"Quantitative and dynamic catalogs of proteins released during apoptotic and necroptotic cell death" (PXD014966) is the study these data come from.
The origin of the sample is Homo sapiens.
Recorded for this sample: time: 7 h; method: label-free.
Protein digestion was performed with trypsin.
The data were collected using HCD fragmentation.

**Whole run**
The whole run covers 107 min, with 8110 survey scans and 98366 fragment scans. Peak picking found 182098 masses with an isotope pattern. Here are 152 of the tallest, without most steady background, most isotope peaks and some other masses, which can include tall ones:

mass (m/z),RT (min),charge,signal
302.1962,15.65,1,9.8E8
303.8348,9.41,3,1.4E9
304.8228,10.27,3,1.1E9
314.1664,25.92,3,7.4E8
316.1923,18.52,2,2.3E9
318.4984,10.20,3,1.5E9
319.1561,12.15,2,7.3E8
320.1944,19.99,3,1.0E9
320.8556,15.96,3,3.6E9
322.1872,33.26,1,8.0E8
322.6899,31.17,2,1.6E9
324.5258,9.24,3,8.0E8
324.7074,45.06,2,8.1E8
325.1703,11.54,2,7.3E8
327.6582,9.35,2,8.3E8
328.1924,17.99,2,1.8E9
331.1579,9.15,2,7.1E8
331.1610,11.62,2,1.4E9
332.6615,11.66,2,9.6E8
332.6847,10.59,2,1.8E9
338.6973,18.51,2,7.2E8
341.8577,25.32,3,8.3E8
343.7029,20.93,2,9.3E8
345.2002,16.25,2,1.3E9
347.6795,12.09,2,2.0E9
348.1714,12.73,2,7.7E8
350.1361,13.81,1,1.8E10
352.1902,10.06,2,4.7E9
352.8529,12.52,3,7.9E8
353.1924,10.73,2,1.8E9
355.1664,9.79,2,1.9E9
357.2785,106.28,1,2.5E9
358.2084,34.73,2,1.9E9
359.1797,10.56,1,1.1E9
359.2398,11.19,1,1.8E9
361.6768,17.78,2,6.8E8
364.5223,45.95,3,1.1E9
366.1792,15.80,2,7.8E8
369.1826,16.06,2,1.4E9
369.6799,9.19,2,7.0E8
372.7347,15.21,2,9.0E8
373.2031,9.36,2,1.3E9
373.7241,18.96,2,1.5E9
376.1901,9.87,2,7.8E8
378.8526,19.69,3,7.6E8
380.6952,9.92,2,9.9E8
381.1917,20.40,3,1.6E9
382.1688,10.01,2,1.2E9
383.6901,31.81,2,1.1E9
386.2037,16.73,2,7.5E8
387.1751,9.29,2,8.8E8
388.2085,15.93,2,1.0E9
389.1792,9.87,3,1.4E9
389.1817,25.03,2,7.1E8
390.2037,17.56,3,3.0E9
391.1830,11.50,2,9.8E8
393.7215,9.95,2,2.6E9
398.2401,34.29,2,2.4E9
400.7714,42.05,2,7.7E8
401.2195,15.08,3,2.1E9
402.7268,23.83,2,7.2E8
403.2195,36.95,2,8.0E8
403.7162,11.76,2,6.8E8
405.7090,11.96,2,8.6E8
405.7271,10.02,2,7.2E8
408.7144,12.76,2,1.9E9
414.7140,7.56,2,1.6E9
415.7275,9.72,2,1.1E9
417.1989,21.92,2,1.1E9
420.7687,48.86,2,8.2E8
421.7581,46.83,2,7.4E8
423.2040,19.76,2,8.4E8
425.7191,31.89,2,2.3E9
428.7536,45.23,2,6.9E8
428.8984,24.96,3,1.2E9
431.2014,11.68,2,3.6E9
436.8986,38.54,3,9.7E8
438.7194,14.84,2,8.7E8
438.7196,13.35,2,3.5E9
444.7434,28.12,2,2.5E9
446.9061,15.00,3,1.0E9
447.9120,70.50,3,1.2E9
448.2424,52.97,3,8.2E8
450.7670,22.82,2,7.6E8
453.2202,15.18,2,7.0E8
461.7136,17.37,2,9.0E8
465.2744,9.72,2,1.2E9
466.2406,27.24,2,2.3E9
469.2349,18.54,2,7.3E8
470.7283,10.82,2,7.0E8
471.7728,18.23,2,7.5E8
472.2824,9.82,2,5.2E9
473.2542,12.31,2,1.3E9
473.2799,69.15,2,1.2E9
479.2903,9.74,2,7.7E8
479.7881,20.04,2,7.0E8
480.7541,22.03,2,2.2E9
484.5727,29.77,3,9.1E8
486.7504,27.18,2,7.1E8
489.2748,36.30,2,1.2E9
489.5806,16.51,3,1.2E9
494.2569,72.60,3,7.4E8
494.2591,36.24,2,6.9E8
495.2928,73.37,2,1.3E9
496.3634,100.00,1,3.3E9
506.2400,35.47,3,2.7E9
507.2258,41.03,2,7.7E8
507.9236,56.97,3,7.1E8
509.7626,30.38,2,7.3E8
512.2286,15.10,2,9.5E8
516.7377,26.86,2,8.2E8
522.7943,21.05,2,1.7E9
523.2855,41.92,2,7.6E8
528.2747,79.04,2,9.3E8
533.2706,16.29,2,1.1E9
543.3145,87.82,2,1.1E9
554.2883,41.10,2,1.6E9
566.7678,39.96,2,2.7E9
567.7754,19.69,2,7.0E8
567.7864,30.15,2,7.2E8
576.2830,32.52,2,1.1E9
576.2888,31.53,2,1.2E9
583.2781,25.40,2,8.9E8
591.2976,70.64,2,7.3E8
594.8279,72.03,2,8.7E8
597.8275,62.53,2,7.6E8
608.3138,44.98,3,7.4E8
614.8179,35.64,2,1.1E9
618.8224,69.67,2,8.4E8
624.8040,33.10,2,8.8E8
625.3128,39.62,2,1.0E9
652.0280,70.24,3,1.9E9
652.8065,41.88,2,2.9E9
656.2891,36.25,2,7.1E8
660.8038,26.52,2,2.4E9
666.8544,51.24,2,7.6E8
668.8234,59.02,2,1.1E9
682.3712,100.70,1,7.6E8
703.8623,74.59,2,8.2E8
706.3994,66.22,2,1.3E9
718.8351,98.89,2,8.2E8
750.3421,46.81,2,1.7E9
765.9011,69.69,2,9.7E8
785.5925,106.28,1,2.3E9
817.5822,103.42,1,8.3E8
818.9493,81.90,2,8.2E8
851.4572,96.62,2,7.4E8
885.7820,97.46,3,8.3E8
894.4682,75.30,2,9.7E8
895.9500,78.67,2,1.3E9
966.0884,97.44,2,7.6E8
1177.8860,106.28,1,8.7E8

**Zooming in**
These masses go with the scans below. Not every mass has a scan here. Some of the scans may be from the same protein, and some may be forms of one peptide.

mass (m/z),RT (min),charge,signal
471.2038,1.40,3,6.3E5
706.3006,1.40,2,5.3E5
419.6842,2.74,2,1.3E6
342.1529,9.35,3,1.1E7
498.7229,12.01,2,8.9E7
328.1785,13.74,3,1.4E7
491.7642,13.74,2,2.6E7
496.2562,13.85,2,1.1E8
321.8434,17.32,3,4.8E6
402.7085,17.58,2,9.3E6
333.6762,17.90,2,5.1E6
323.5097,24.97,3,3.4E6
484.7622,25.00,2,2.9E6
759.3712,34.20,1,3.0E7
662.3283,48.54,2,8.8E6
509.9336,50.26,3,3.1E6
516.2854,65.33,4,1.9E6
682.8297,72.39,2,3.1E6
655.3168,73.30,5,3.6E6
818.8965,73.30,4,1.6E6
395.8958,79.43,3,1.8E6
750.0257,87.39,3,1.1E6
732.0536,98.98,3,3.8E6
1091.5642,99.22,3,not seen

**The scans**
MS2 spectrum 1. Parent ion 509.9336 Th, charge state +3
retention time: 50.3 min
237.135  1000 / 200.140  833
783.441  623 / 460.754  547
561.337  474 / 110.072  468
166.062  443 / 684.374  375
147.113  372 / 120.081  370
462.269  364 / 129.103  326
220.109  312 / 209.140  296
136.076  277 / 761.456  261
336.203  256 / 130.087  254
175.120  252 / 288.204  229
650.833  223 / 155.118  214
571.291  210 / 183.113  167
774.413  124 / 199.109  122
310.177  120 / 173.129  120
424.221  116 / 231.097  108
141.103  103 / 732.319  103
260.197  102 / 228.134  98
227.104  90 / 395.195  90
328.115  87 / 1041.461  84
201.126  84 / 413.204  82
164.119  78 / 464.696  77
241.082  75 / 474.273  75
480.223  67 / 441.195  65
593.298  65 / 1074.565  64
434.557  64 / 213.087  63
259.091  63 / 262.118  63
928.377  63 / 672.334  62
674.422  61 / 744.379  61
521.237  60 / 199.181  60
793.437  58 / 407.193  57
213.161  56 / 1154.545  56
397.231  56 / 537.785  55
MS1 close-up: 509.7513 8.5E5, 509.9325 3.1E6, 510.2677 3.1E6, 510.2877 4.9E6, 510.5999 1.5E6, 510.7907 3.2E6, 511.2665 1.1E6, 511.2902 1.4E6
Peak labels: 110.072 -> immonium H | 129.103 -> y1-H2O | 130.087 -> y1-NH3 | 136.076 -> immonium Y | 147.113 -> y1 | 200.140 -> a2 | 228.134 -> b2 | 260.197 -> y2 | 397.231 -> y6++ | 537.785 -> y9++ | 593.298 -> y10-H2O++ | 650.833 -> y11++ | 793.437 -> y6 | 1074.565 -> y9
First choice: NIPEGSHQYELLK
Confidence: fairly high
Protein: MOB kinase activator 1A (MOB1A, Q9H8S9) (or a close relative)
Further peaks fit a co-eluting peptide: VHVIFNYK (2+, m/z 510.29): 237.135 -> b2 | 310.177 -> y2 | 336.203 -> b3 | 424.221 -> y3 | 571.291 -> y4 | 684.374 -> y5 | 783.441 -> y6

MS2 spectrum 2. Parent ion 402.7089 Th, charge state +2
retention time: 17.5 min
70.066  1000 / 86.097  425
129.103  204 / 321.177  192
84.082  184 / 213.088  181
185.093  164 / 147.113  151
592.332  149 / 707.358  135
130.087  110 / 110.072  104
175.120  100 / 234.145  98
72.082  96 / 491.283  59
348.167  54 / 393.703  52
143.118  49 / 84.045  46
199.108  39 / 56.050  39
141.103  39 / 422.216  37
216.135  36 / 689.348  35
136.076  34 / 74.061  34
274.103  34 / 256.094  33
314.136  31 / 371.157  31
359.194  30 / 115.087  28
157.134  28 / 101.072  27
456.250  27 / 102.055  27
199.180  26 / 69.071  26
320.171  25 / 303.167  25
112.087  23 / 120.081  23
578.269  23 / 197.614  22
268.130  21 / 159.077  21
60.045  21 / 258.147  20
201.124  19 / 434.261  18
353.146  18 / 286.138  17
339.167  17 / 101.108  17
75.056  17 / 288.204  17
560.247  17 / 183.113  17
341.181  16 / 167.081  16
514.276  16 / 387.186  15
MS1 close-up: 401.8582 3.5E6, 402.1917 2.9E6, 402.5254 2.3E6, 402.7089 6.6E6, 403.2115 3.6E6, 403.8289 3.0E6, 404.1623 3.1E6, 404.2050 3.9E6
Peak labels: 70.066 -> immonium P | 74.061 -> a1 | 84.082 -> immonium K-NH3 | 101.108 -> immonium K | 129.103 -> y1-H2O | 130.087 -> y1-NH3 | 147.113 -> y1 | 185.093 -> b2-H2O | 341.181 -> y3-H2O | 359.194 -> y3 | 393.703 -> precursor-H2O++
First choice: TTKDDPK
Confidence: very low
Other contenders: PSEKESK, very low
The fragments do not clearly separate these candidates.
Protein: Palmitoyltransferase ZDHHC23 (ZDHHC23, Q8IYP9), if the peptide is right

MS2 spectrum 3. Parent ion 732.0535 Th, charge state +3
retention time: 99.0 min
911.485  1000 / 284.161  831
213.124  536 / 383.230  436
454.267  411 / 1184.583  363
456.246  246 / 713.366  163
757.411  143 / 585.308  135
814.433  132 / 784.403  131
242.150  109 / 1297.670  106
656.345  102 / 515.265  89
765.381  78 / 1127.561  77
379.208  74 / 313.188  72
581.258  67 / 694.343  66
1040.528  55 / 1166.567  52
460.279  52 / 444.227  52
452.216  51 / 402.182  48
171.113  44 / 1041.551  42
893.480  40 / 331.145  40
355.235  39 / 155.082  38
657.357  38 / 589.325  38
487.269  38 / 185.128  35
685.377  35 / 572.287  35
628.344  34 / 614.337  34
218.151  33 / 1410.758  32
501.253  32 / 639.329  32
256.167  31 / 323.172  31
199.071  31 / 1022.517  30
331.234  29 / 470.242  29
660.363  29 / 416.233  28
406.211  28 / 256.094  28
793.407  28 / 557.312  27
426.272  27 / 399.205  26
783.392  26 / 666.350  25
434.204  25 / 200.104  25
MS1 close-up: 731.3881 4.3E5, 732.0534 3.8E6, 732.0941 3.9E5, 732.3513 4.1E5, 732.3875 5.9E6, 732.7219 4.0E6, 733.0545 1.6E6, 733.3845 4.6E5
Peak labels: 155.082 -> int(PG) | 171.113 -> int(VA) | 185.128 -> a2 | 200.104 -> int(AGA) | 213.124 -> b2 | 218.151 -> y2 | 242.150 -> int(AVA) | 256.167 -> a3 | 284.161 -> b3 | 313.188 -> int(AGAL) | 323.172 -> int(PGPA) | 331.145 -> int(AMAG) | 331.234 -> y3 | 355.235 -> a4 | 379.208 -> y7++ | 383.230 -> b4 | 399.205 -> y8-NH3++ | 426.272 -> a5 | 452.216 -> int(PGPAE) | 454.267 -> b5 | 456.246 -> y9++ | 460.279 -> y4 | 557.312 -> a6 | 581.258 -> int(PGPAEE) | 585.308 -> b6 | 589.325 -> y5 | 656.345 -> b7 | 660.363 -> y6 | 685.377 -> a8 | 713.366 -> b8 | 757.411 -> y7 | 784.403 -> b9 | 814.433 -> y8 | 893.480 -> y9-H2O | 911.485 -> y9 | 1022.517 -> y10-H2O | 1040.528 -> y10 | 1127.561 -> y11 | 1166.567 -> y12-H2O | 1184.583 -> y12 | 1297.670 -> y13 | 1410.758 -> y14
First choice: [Acetyl]-AVAVAMAGALIGSEPGPAEELAK
Confidence: high
Protein: ATP-dependent RNA helicase DHX8 (DHX8, Q14562)

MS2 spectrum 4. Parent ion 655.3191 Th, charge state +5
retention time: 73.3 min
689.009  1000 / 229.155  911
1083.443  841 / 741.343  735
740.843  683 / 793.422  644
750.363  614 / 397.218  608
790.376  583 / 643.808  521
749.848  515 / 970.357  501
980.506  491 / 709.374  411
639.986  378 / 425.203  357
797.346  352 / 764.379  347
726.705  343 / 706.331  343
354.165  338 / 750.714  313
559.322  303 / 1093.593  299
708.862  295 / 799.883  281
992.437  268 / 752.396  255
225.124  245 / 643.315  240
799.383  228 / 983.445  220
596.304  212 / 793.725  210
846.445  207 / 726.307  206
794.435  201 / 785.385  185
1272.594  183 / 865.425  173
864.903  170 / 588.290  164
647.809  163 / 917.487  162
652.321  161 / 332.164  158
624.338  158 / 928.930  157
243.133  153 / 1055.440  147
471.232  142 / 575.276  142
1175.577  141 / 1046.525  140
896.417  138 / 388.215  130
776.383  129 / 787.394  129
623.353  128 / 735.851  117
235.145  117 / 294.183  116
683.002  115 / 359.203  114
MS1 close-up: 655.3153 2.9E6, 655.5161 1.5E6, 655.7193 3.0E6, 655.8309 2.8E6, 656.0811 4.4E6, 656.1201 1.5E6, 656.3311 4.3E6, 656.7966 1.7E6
Peak labels: 235.145 -> a2 | 294.183 -> y2 | 471.232 -> b4 | 575.276 -> b9++ | 588.290 -> y10++ | 596.304 -> y5 | 643.315 -> y11-H2O++ | 643.808 -> y11-NH3++ | 652.321 -> y11++ | 706.331 -> b11++ | 708.862 -> y12++ | 740.843 -> b12-H2O++ | 741.343 -> b12-NH3++ | 749.848 -> b12++ | 764.379 -> y13-NH3++ | 790.376 -> b13-H2O++ | 799.383 -> b13++ | 799.883 -> b13++ 13C | 846.445 -> y7 | 864.903 -> b14++ | 917.487 -> y8 | 928.930 -> b15++ | 1046.525 -> y9 | 1175.577 -> y10
First choice: VYAHIYHQHFDSVMQLQEEAHLNTSFK
Confidence: high
Protein: MOB kinase activator 1A (MOB1A, Q9H8S9)

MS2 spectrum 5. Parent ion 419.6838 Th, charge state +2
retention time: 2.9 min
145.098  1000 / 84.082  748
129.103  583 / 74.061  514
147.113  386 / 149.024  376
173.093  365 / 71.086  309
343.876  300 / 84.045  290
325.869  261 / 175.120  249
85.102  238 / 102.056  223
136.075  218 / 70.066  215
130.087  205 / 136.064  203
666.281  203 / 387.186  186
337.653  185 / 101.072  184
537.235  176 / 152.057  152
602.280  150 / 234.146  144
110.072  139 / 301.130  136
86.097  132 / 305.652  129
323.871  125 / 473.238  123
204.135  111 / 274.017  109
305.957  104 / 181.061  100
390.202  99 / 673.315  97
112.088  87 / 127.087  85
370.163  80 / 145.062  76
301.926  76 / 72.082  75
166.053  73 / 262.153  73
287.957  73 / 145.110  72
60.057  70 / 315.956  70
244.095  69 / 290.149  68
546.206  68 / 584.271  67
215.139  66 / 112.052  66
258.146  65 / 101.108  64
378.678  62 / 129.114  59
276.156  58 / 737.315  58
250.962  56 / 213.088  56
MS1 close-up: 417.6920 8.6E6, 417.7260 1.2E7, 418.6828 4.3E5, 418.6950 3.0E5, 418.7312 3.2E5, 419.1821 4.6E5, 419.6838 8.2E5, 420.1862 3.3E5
Peak labels: 74.061 -> a1 | 84.045 -> immonium E-H2O | 84.082 -> immonium K-NH3 | 101.108 -> immonium K | 102.056 -> immonium E | 129.103 -> y1-H2O | 130.087 -> y1-NH3 | 145.098 -> a2 | 147.113 -> y1 | 173.093 -> b2 | 258.146 -> y2-H2O | 276.156 -> y2 | 390.202 -> y3 | 473.238 -> y4-CH4SO | 537.235 -> y4 | 602.280 -> y5-CH4SO | 666.281 -> y5 | 673.315 -> y6-CH4SO | 737.315 -> y6
First choice: TAEM[Oxidation]NEK
Confidence: high
Protein: SWI/SNF-related matrix-associated actin-dependent regulator of chromatin subfamily A member 5 (SMARCA5, O60264)

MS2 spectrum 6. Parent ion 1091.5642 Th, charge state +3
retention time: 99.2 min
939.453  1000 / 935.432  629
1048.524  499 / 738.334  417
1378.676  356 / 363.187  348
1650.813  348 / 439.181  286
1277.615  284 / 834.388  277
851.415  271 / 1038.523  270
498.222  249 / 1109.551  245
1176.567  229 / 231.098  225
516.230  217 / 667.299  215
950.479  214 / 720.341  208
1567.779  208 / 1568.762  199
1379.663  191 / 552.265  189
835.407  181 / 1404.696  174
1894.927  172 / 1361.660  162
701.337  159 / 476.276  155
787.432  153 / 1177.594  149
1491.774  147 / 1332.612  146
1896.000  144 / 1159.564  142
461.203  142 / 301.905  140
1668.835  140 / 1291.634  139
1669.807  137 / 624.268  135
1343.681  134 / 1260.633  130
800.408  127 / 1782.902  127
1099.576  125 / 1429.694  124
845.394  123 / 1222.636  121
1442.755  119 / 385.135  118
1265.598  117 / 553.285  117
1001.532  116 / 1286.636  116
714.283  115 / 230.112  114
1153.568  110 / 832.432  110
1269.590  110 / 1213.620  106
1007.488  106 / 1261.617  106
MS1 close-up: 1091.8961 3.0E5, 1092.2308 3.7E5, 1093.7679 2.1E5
Peak labels: 230.112 -> int(TQ) | 231.098 -> int(TE) | 363.187 -> y3 | 439.181 -> b4 | 476.276 -> y4 | 552.265 -> b5 | 667.299 -> b6 | 720.341 -> y6 | 738.334 -> b7 | 834.388 -> y7 | 851.415 -> b8 | 935.432 -> y8 | 950.479 -> b9 | 1048.524 -> y9 | 1153.568 -> y20-NH3++ | 1159.564 -> y10-NH3 | 1176.567 -> y10 | 1277.615 -> y11 | 1291.634 -> b12 | 1361.660 -> y12-NH3 | 1378.676 -> y12 | 1404.696 -> b13 | 1491.774 -> y13 | 1567.779 -> b14 | 1650.813 -> b15-H2O | 1668.835 -> b15
First choice: [Gln->pyro-Glu]-QPTELDALVFGHLYTILTTQLTNDELSEK
Confidence: fairly high
Protein: Metaxin-2 (MTX2, O75431)

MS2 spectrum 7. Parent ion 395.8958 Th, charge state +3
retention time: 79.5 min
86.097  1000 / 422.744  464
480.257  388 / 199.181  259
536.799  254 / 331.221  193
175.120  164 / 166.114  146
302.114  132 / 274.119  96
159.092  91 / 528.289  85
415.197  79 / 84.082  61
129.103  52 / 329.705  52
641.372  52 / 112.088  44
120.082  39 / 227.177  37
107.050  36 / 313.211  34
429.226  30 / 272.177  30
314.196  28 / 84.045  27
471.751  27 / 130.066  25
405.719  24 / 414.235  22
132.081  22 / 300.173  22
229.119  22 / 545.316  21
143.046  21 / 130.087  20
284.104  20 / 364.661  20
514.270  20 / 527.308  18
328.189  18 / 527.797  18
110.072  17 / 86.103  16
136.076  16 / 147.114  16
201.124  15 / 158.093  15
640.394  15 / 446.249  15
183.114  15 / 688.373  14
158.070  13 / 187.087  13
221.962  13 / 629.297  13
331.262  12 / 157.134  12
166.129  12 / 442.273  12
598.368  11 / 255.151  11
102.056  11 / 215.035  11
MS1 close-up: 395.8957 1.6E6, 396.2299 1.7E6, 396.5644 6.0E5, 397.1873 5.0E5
Peak labels: 86.097 -> immonium L/I | 112.088 -> immonium R-NH3 | 158.093 -> y1-NH3 | 159.092 -> immonium W | 166.114 -> y2++ | 175.120 -> y1 | 199.181 -> a2 | 201.124 -> int(LD-CO) | 227.177 -> b2 | 229.119 -> int(LD) | 272.177 -> int(WL-CO) | 274.119 -> int(DW-CO) | 300.173 -> int(WL) | 302.114 -> int(DW) | 313.211 -> y2-H2O | 314.196 -> y2-NH3 | 328.189 -> int(LVD) | 329.705 -> y5++ | 331.221 -> y2 | 414.235 -> y6-NH3++ | 415.197 -> int(LDW) | 422.744 -> y6++ | 429.226 -> y3-NH3 | 446.249 -> y3 | 471.751 -> y7-NH3++ | 480.257 -> y7++ | 514.270 -> int(DWLV) | 527.308 -> y4-H2O | 527.797 -> y8-H2O++ | 528.289 -> b4 | 536.799 -> y8++ | 545.316 -> y4 | 640.394 -> y5-H2O | 641.372 -> b5
First choice: LLDWLVDRR
Confidence: high
Protein: CDK5 regulatory subunit-associated protein 3 (CDK5RAP3, Q96JB5)

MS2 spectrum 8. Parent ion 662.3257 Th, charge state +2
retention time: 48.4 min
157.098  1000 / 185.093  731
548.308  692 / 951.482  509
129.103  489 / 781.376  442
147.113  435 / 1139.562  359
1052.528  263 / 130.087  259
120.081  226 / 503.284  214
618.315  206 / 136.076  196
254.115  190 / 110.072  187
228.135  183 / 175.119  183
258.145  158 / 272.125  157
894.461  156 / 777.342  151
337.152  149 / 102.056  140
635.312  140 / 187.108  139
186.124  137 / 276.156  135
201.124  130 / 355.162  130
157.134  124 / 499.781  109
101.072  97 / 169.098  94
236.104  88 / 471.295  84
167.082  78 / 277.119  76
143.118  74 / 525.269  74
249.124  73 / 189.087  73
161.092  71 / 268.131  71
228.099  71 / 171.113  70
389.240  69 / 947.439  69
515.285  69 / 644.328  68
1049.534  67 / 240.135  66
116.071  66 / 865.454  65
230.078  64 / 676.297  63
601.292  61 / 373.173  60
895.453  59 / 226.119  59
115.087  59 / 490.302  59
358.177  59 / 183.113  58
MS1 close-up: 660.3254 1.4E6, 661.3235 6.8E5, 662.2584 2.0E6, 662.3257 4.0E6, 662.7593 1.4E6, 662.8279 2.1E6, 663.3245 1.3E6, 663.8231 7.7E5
Peak labels: 102.056 -> immonium E | 129.103 -> y1-H2O | 130.087 -> y1-NH3 | 136.076 -> immonium Y | 143.118 -> int(GL-CO) | 147.113 -> y1 | 157.098 -> a2 | 161.092 -> int(ST-CO) | 167.082 -> b2-H2O | 171.113 -> int(GL) | 185.093 -> b2 | 189.087 -> int(ST) | 228.135 -> int(NL) | 230.078 -> int(DN) | 254.115 -> b3-H2O | 258.145 -> y2-H2O | 272.125 -> b3 | 276.156 -> y2 | 355.162 -> b4-H2O | 373.173 -> b4 | 389.240 -> y3 | 503.284 -> y4 | 525.269 -> b6-H2O | 618.315 -> y5 | 781.376 -> y6 | 894.461 -> y7 | 951.482 -> y8 | 1052.528 -> y9 | 1139.562 -> y10
First choice: SPSTGLYDNLEK
Confidence: high
Protein: NAD-dependent protein deacetylase sirtuin-2 (SIRT2, Q8IXJ6)

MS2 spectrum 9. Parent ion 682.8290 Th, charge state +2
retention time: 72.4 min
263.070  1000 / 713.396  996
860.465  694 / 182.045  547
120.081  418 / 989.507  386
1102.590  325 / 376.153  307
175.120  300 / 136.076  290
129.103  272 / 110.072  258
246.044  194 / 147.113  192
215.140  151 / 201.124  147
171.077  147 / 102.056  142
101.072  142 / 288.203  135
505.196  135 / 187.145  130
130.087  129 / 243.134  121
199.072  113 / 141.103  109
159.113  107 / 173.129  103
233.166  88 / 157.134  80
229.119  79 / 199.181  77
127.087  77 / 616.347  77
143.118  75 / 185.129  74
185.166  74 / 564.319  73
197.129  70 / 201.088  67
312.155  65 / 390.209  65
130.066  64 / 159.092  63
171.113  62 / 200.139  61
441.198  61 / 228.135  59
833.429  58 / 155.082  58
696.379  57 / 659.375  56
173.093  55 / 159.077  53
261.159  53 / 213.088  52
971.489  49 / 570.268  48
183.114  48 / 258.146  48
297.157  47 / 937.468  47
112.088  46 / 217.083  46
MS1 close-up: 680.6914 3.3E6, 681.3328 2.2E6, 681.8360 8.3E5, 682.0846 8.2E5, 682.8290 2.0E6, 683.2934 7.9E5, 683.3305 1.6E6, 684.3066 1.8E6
Peak labels: 101.072 -> immonium Q | 102.056 -> immonium E | 112.088 -> immonium R-NH3 | 120.081 -> immonium F | 175.120 -> y1 | 199.072 -> b2-CH4SO | 215.140 -> int(LE-CO) | 243.134 -> int(LE) | 263.070 -> b2 | 288.203 -> y2 | 297.157 -> int(PAQ) | 312.155 -> b3-CH4SO | 376.153 -> b3 | 441.198 -> b4-CH4SO | 505.196 -> b4 | 616.347 -> y5 | 713.396 -> y6 | 860.465 -> y7 | 971.489 -> y8-H2O | 989.507 -> y8 | 1102.590 -> y9
First choice: DM[Oxidation]LEFPAQELR
Confidence: high
Protein: Transcription elongation factor SPT5 (SUPT5H, O00267)

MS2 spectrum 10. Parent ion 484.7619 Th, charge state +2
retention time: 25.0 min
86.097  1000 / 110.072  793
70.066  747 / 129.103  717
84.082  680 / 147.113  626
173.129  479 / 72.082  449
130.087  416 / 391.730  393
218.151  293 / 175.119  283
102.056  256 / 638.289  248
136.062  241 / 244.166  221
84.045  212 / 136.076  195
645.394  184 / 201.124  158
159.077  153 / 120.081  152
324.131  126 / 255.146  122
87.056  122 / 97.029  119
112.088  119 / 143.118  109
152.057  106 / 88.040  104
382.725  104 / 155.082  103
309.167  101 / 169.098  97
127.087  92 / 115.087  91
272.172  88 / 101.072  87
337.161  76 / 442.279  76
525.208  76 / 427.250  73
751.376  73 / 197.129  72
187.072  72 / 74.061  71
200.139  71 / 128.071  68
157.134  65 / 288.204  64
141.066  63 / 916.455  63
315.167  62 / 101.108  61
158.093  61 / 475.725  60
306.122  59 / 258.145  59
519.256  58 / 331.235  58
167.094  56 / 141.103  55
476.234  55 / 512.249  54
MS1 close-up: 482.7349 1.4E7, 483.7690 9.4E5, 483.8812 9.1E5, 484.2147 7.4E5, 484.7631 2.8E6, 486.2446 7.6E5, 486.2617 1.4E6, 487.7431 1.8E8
Peak labels: 84.082 -> immonium K-NH3 | 86.097 -> immonium L/I | 87.056 -> immonium N | 88.040 -> a1 | 101.108 -> immonium K | 110.072 -> immonium H | 129.103 -> y1-H2O | 130.087 -> y1-NH3 | 147.113 -> y1 | 159.077 -> a2 | 187.072 -> b2 | 200.139 -> y2-H2O | 201.124 -> y2-NH3 | 218.151 -> y2 | 306.122 -> b3-H2O | 315.167 -> int(SNL) | 324.131 -> b3 | 331.235 -> y3 | 382.725 -> y7-H2O++ | 391.730 -> y7++ | 427.250 -> y8++ | 525.208 -> b5 | 638.289 -> b6 | 645.394 -> y6 | 751.376 -> b7
First choice: DAHSNLLAK
Confidence: high
Protein: Protein NipSnap homolog 2 (NIPSNAP2, O75323)

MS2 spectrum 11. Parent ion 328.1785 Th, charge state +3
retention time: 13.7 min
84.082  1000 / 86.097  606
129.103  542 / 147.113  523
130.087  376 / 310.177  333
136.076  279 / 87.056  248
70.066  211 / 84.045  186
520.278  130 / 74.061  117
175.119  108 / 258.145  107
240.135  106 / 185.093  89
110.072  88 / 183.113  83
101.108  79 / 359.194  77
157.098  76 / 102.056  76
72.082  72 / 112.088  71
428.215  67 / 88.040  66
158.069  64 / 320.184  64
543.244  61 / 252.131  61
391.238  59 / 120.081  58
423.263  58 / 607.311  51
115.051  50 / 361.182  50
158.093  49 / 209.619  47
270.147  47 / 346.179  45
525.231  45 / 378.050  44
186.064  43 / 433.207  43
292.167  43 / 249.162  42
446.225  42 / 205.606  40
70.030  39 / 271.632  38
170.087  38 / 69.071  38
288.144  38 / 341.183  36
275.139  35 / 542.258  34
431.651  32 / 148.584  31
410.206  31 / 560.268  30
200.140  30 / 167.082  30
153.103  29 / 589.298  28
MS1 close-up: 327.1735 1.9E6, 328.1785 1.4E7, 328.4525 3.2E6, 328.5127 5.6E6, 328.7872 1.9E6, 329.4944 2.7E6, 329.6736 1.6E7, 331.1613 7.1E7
Peak labels: 74.061 -> y1++ | 84.045 -> immonium E-H2O | 84.082 -> immonium K-NH3 | 86.097 -> immonium L/I | 87.056 -> immonium N | 101.108 -> a1 | 102.056 -> immonium E | 129.103 -> y1-H2O | 130.087 -> y1-NH3 | 136.076 -> immonium Y | 147.113 -> y1 | 240.135 -> b2-H2O | 258.145 -> b2 | 271.632 -> b5-H2O++ | 292.167 -> y2-H2O | 310.177 -> y2 | 341.183 -> b3-H2O | 359.194 -> b3 | 423.263 -> y3 | 428.215 -> b4-H2O | 446.225 -> b4 | 520.278 -> y4-NH3 | 542.258 -> b5-H2O | 543.244 -> b5-NH3 | 560.268 -> b5 | 607.311 -> y5-NH3
First choice: KETSNLYK
Confidence: high
Protein: Protein NipSnap homolog 2 (NIPSNAP2, O75323) (or a close relative)

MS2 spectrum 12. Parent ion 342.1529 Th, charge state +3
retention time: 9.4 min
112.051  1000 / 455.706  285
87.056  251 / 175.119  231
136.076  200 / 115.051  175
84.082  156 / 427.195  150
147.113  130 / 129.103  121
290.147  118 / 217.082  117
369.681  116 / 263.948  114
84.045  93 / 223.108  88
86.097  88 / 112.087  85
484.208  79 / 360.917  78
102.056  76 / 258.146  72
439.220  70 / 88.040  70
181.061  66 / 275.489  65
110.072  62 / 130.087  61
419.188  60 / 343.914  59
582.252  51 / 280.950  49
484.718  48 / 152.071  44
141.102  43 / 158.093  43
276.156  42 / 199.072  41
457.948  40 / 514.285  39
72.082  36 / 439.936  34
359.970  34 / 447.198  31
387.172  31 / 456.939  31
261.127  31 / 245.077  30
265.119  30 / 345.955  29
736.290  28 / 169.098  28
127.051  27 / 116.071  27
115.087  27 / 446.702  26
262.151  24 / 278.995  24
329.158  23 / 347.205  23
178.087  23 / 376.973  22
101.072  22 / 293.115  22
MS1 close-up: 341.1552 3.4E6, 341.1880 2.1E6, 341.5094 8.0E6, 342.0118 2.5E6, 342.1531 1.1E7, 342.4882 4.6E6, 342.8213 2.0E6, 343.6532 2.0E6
Peak labels: 84.045 -> immonium E-H2O | 87.056 -> a2 | 88.040 -> immonium D | 102.056 -> immonium E | 112.087 -> immonium R-NH3 | 115.051 -> b2 | 136.076 -> immonium Y | 158.093 -> y1-NH3 | 175.119 -> y1 | 290.147 -> y2 | 329.158 -> int(GDR) | 369.681 -> y5++ | 419.188 -> y3 | 427.195 -> y6++ | 446.702 -> y7-H2O++ | 455.706 -> y7++ | 582.252 -> y4
First choice: GGGDRYEDR
Confidence: high
Protein: Eukaryotic translation initiation factor 4B (EIF4B, P23588)

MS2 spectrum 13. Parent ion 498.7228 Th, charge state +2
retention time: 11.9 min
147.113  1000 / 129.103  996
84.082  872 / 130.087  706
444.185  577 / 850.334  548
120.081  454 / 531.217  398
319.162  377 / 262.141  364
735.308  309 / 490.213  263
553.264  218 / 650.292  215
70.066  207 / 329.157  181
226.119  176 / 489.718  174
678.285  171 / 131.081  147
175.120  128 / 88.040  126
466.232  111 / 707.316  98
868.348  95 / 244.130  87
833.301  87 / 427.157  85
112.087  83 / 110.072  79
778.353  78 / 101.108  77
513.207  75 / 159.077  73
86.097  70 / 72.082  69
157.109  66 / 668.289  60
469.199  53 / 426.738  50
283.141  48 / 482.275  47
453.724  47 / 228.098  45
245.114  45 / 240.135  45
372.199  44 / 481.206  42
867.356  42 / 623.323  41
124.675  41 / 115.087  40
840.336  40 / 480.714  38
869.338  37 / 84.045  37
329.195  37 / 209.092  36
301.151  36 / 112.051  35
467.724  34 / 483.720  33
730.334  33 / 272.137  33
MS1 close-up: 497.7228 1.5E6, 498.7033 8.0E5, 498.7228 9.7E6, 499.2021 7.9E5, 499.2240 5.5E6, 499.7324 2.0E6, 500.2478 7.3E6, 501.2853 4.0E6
Peak labels: 84.082 -> immonium K-NH3 | 88.040 -> immonium D | 101.108 -> immonium K | 112.087 -> immonium R-NH3 | 120.081 -> immonium F | 129.103 -> y1-H2O | 130.087 -> y1-NH3 | 147.113 -> y1 | 244.130 -> y2-H2O | 245.114 -> y2-NH3 | 262.141 -> y2 | 301.151 -> y3-H2O | 319.162 -> y3 | 329.157 -> b3 | 427.157 -> b4-NH3 | 444.185 -> b4 | 466.232 -> y4 | 489.718 -> precursor-H2O++ | 490.213 -> precursor-NH3++ | 513.207 -> b5-H2O | 531.217 -> b5 | 553.264 -> y5 | 650.292 -> a6 | 668.289 -> y6 | 678.285 -> b6 | 707.316 -> a7 | 735.308 -> b7 | 833.301 -> b8-NH3 | 840.336 -> y8 | 850.334 -> b8
First choice: RGDDSFGDK
Confidence: high
Protein: Eukaryotic translation initiation factor 4B (EIF4B, P23588)

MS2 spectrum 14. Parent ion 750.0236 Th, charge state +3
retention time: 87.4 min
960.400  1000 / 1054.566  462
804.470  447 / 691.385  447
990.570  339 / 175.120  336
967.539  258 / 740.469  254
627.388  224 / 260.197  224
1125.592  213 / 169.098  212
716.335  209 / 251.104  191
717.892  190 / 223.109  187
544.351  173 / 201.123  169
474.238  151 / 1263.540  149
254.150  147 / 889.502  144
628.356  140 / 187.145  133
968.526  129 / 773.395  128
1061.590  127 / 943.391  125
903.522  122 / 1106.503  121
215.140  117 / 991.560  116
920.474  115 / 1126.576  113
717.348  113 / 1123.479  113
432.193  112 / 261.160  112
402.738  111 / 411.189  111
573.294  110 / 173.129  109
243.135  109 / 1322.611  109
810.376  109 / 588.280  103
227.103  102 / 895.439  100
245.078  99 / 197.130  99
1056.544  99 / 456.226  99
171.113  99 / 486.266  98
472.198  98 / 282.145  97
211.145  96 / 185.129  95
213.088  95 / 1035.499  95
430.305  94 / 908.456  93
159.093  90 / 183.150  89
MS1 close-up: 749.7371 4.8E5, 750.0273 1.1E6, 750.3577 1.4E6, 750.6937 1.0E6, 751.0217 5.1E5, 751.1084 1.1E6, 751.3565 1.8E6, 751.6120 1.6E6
Peak labels: 169.098 -> b2 | 171.113 -> int(GI) | 187.145 -> y3++ | 223.109 -> int(SY-CO) | 245.078 -> int(ED) | 251.104 -> int(SY) | 260.197 -> y2 | 402.738 -> y7++ | 430.305 -> y4 | 432.193 -> int(IM[Oxidation]NG) | 456.226 -> b5-H2O | 474.238 -> b5 | 544.351 -> y5 | 588.280 -> b6 | 627.388 -> y6-CH4SO | 691.385 -> y6 | 716.335 -> b7 | 740.469 -> y7-CH4SO | 804.470 -> y7 | 943.391 -> b9-NH3 | 960.400 -> b9 | 967.539 -> y8 | 990.570 -> y9-CH4SO | 1054.566 -> y9 | 1123.479 -> b10 | 1125.592 -> y10 | 1263.540 -> b12-H2O
First choice: PAFGTNQEDYASYIM[Oxidation]NGIIK
Confidence: high
Protein: Vesicle-fusing ATPase (NSF, P46459)

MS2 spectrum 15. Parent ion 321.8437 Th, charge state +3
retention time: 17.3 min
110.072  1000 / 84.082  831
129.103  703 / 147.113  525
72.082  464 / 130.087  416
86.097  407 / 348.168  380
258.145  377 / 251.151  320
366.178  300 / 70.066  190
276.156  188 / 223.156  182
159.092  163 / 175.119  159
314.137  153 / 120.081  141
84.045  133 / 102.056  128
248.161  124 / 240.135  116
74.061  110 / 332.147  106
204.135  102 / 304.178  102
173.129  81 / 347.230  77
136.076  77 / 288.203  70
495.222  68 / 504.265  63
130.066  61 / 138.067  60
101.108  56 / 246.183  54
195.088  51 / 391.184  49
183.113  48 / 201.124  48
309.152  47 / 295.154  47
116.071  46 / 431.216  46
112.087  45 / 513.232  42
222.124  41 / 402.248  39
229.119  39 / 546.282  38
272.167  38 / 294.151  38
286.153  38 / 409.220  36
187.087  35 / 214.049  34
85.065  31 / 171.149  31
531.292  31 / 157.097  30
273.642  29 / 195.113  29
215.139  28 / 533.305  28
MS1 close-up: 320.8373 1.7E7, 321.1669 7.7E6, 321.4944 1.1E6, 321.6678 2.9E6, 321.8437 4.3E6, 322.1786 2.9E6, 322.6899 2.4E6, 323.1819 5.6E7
Peak labels: 72.082 -> immonium V | 74.061 -> y1++ | 84.082 -> immonium K-NH3 | 101.108 -> immonium K | 110.072 -> immonium H | 116.071 -> y2-NH3++ | 129.103 -> y1-H2O | 130.087 -> y1-NH3 | 147.113 -> y1 | 159.092 -> immonium W | 195.088 -> b2 | 248.161 -> y2 | 309.152 -> b5++ | 314.137 -> b3-H2O | 332.147 -> b3 | 347.230 -> y3 | 431.216 -> b4 | 533.305 -> y4
First choice: GHHVWVTK
Confidence: high
Protein: Large ribosomal subunit protein mL46 (MRPL46, Q9H2W6)

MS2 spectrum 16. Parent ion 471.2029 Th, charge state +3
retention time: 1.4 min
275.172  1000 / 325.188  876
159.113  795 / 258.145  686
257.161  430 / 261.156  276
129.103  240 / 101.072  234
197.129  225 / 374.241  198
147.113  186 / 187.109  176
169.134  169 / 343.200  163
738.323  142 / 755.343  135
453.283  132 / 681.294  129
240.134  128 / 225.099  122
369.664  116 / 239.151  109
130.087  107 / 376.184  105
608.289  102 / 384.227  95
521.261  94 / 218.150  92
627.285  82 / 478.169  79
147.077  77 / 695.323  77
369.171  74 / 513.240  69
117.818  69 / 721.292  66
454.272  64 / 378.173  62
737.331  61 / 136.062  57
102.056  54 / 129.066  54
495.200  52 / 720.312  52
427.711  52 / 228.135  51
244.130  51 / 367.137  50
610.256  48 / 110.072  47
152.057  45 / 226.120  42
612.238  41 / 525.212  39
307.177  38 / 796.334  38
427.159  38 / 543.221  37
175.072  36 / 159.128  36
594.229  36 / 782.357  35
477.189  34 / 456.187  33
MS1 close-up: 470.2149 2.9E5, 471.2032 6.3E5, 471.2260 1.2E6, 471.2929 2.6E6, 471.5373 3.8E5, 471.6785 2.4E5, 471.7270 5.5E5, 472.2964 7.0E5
Peak labels: 102.056 -> immonium E | 110.072 -> immonium H | 129.103 -> y1-H2O | 130.087 -> y1-NH3 | 147.113 -> y1 | 218.150 -> y2 | 225.099 -> b2 | 456.187 -> b5 | 521.261 -> y5 | 525.212 -> b6-H2O | 543.221 -> b6 | 608.289 -> y6 | 612.238 -> b7-H2O | 695.323 -> y7 | 782.357 -> y8
First choice: SHSSGSSSSSSSEAK
Confidence: fairly high
Protein: mRNA (2'-O-methyladenosine-N(6)-)-methyltransferase (PCIF1, Q9H4Z3)

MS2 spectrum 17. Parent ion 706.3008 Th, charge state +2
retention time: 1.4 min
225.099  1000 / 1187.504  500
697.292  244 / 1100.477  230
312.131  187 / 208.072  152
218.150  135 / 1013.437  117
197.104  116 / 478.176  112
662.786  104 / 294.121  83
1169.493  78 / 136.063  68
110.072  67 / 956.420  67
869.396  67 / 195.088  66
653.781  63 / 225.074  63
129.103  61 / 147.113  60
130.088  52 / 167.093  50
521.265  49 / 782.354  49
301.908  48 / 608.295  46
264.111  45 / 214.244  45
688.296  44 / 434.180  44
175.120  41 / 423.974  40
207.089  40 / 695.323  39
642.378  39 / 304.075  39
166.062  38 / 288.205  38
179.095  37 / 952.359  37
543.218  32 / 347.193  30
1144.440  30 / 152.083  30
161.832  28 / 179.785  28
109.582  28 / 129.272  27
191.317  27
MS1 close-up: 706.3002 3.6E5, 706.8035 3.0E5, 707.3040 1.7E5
The same neutral mass as scan 16, at another charge and at about the same time. Recurring here: scan 16's b2, b6, y1, y2, y6, y7 and y8.
Peak labels: 110.072 -> immonium H | 129.103 -> y1-H2O | 130.088 -> y1-NH3 | 147.113 -> y1 | 197.104 -> a2 | 207.089 -> b2-H2O | 218.150 -> y2 | 225.099 -> b2 | 294.121 -> b3-H2O | 312.131 -> b3 | 347.193 -> y3 | 543.218 -> b6 | 608.295 -> y6 | 653.781 -> y14-H2O++ | 662.786 -> y14++ | 695.323 -> y7 | 697.292 -> precursor-H2O++ | 782.354 -> y8 | 956.420 -> y10 | 1013.437 -> y11 | 1100.477 -> y12 | 1169.493 -> y13-H2O | 1187.504 -> y13
First choice: SHSSGSSSSSSSEAK
Confidence: high
Protein: mRNA (2'-O-methyladenosine-N(6)-)-methyltransferase (PCIF1, Q9H4Z3)

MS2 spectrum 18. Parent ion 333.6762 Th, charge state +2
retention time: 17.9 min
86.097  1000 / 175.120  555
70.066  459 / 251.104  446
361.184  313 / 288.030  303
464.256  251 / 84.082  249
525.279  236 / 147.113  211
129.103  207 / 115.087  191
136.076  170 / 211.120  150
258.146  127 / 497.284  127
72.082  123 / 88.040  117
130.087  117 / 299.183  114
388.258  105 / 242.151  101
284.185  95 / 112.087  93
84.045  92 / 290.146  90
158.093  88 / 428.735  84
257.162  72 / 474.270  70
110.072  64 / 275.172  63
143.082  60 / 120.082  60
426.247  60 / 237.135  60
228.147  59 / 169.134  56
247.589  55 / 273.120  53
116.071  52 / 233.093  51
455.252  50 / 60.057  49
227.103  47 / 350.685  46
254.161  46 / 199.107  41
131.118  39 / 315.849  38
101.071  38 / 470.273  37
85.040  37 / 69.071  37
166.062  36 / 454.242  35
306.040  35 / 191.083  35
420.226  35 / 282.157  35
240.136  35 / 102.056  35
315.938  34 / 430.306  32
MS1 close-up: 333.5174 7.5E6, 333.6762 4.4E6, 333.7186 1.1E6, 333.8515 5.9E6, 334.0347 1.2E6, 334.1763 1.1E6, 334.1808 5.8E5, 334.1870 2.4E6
Peak labels: no assignments
First choice: unknown

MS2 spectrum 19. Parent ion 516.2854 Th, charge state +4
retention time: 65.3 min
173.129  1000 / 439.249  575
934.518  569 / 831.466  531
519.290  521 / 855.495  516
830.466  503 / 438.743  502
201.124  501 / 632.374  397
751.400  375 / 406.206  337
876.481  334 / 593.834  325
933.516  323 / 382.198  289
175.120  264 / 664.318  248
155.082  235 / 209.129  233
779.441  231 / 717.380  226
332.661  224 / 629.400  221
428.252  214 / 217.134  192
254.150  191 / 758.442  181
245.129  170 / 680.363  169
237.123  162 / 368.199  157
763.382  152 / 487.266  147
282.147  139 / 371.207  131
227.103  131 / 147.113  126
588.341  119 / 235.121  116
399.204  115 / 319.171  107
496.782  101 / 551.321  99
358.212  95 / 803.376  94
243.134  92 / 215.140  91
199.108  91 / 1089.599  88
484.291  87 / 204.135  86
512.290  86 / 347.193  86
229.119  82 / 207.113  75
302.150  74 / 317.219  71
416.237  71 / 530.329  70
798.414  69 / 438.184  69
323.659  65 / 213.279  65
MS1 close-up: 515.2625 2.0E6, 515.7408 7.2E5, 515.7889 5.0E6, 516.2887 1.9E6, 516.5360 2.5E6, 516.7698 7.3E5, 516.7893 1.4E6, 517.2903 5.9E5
Peak labels: 175.120 -> y1 | 323.659 -> b6-H2O++ | 332.661 -> b6++ | 382.198 -> b7++ | 428.252 -> y7++ | 438.743 -> b8++ | 487.266 -> b9++ | 496.782 -> y8++ | 530.329 -> y4 | 593.834 -> y10++ | 629.400 -> y5 | 664.318 -> b6 | 758.442 -> y6 | 763.382 -> b7 | 855.495 -> y7 | 1089.599 -> y9
First choice: HRGPSEVLPPHPEVELLR
Confidence: high
Protein: mRNA (2'-O-methyladenosine-N(6)-)-methyltransferase (PCIF1, Q9H4Z3)
Further peaks fit a co-eluting peptide: SILEQLAEK (2+, m/z 515.79): 147.113 -> y1 | 201.124 -> b2 | 347.193 -> y3 | 588.341 -> y5 | 717.380 -> y6 | 830.466 -> y7

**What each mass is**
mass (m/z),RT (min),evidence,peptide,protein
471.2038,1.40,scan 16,SHSSGSSSSSSSEAK,PCIF1
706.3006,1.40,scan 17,SHSSGSSSSSSSEAK,PCIF1
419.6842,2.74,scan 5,TAEM[Oxidation]NEK,SMARCA5
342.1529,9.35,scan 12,GGGDRYEDR,EIF4B
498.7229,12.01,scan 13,RGDDSFGDK,EIF4B
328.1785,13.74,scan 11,KETSNLYK,NIPSNAP2 (or a close relative)
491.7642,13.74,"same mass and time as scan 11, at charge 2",KETSNLYK,NIPSNAP2 (or a close relative)
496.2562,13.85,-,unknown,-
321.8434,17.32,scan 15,GHHVWVTK,MRPL46
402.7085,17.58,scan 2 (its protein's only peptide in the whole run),TTKDDPK (only a guess),"ZDHHC23, if the peptide is right (rests on one peptide)"
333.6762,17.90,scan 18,unknown,-
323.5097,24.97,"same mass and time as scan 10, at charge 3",DAHSNLLAK,NIPSNAP2
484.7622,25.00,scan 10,DAHSNLLAK,NIPSNAP2
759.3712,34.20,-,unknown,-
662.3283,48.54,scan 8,SPSTGLYDNLEK,SIRT2
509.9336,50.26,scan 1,NIPEGSHQYELLK,MOB1A (or a close relative)
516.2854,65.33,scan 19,HRGPSEVLPPHPEVELLR,PCIF1
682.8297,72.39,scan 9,DM[Oxidation]LEFPAQELR,SUPT5H
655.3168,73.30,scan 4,VYAHIYHQHFDSVMQLQEEAHLNTSFK,MOB1A
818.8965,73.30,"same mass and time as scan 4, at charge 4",VYAHIYHQHFDSVMQLQEEAHLNTSFK,MOB1A
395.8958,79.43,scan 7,LLDWLVDRR,CDK5RAP3
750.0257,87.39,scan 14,PAFGTNQEDYASYIM[Oxidation]NGIIK,NSF
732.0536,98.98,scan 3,[Acetyl]-AVAVAMAGALIGSEPGPAEELAK,DHX8
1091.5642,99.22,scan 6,[Gln->pyro-Glu]-QPTELDALVFGHLYTILTTQLTNDELSEK,MTX2

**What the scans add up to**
- Scans 1 and 4: 2 peptides of MOB kinase activator 1A (MOB1A, Q9H8S9). These scans cover residues 18-30 and 158-184 of its 216 residues. 1 of the peptides could also come from a close relative.
- Scans 10 and 11: 2 peptides of Protein NipSnap homolog 2 (NIPSNAP2, O75323). These scans cover residues 59-75 of its 286 residues. 1 of the peptides could also come from a close relative.
- Scans 12 and 13: 2 peptides of Eukaryotic translation initiation factor 4B (EIF4B, P23588). These scans cover residues 215-223 and 293-301 of its 611 residues.
- Scans 16, 17 and 19: 2 peptides of mRNA (2'-O-methyladenosine-N(6)-)-methyltransferase (PCIF1, Q9H4Z3). These scans cover residues 188-205 and 673-687 of its 704 residues.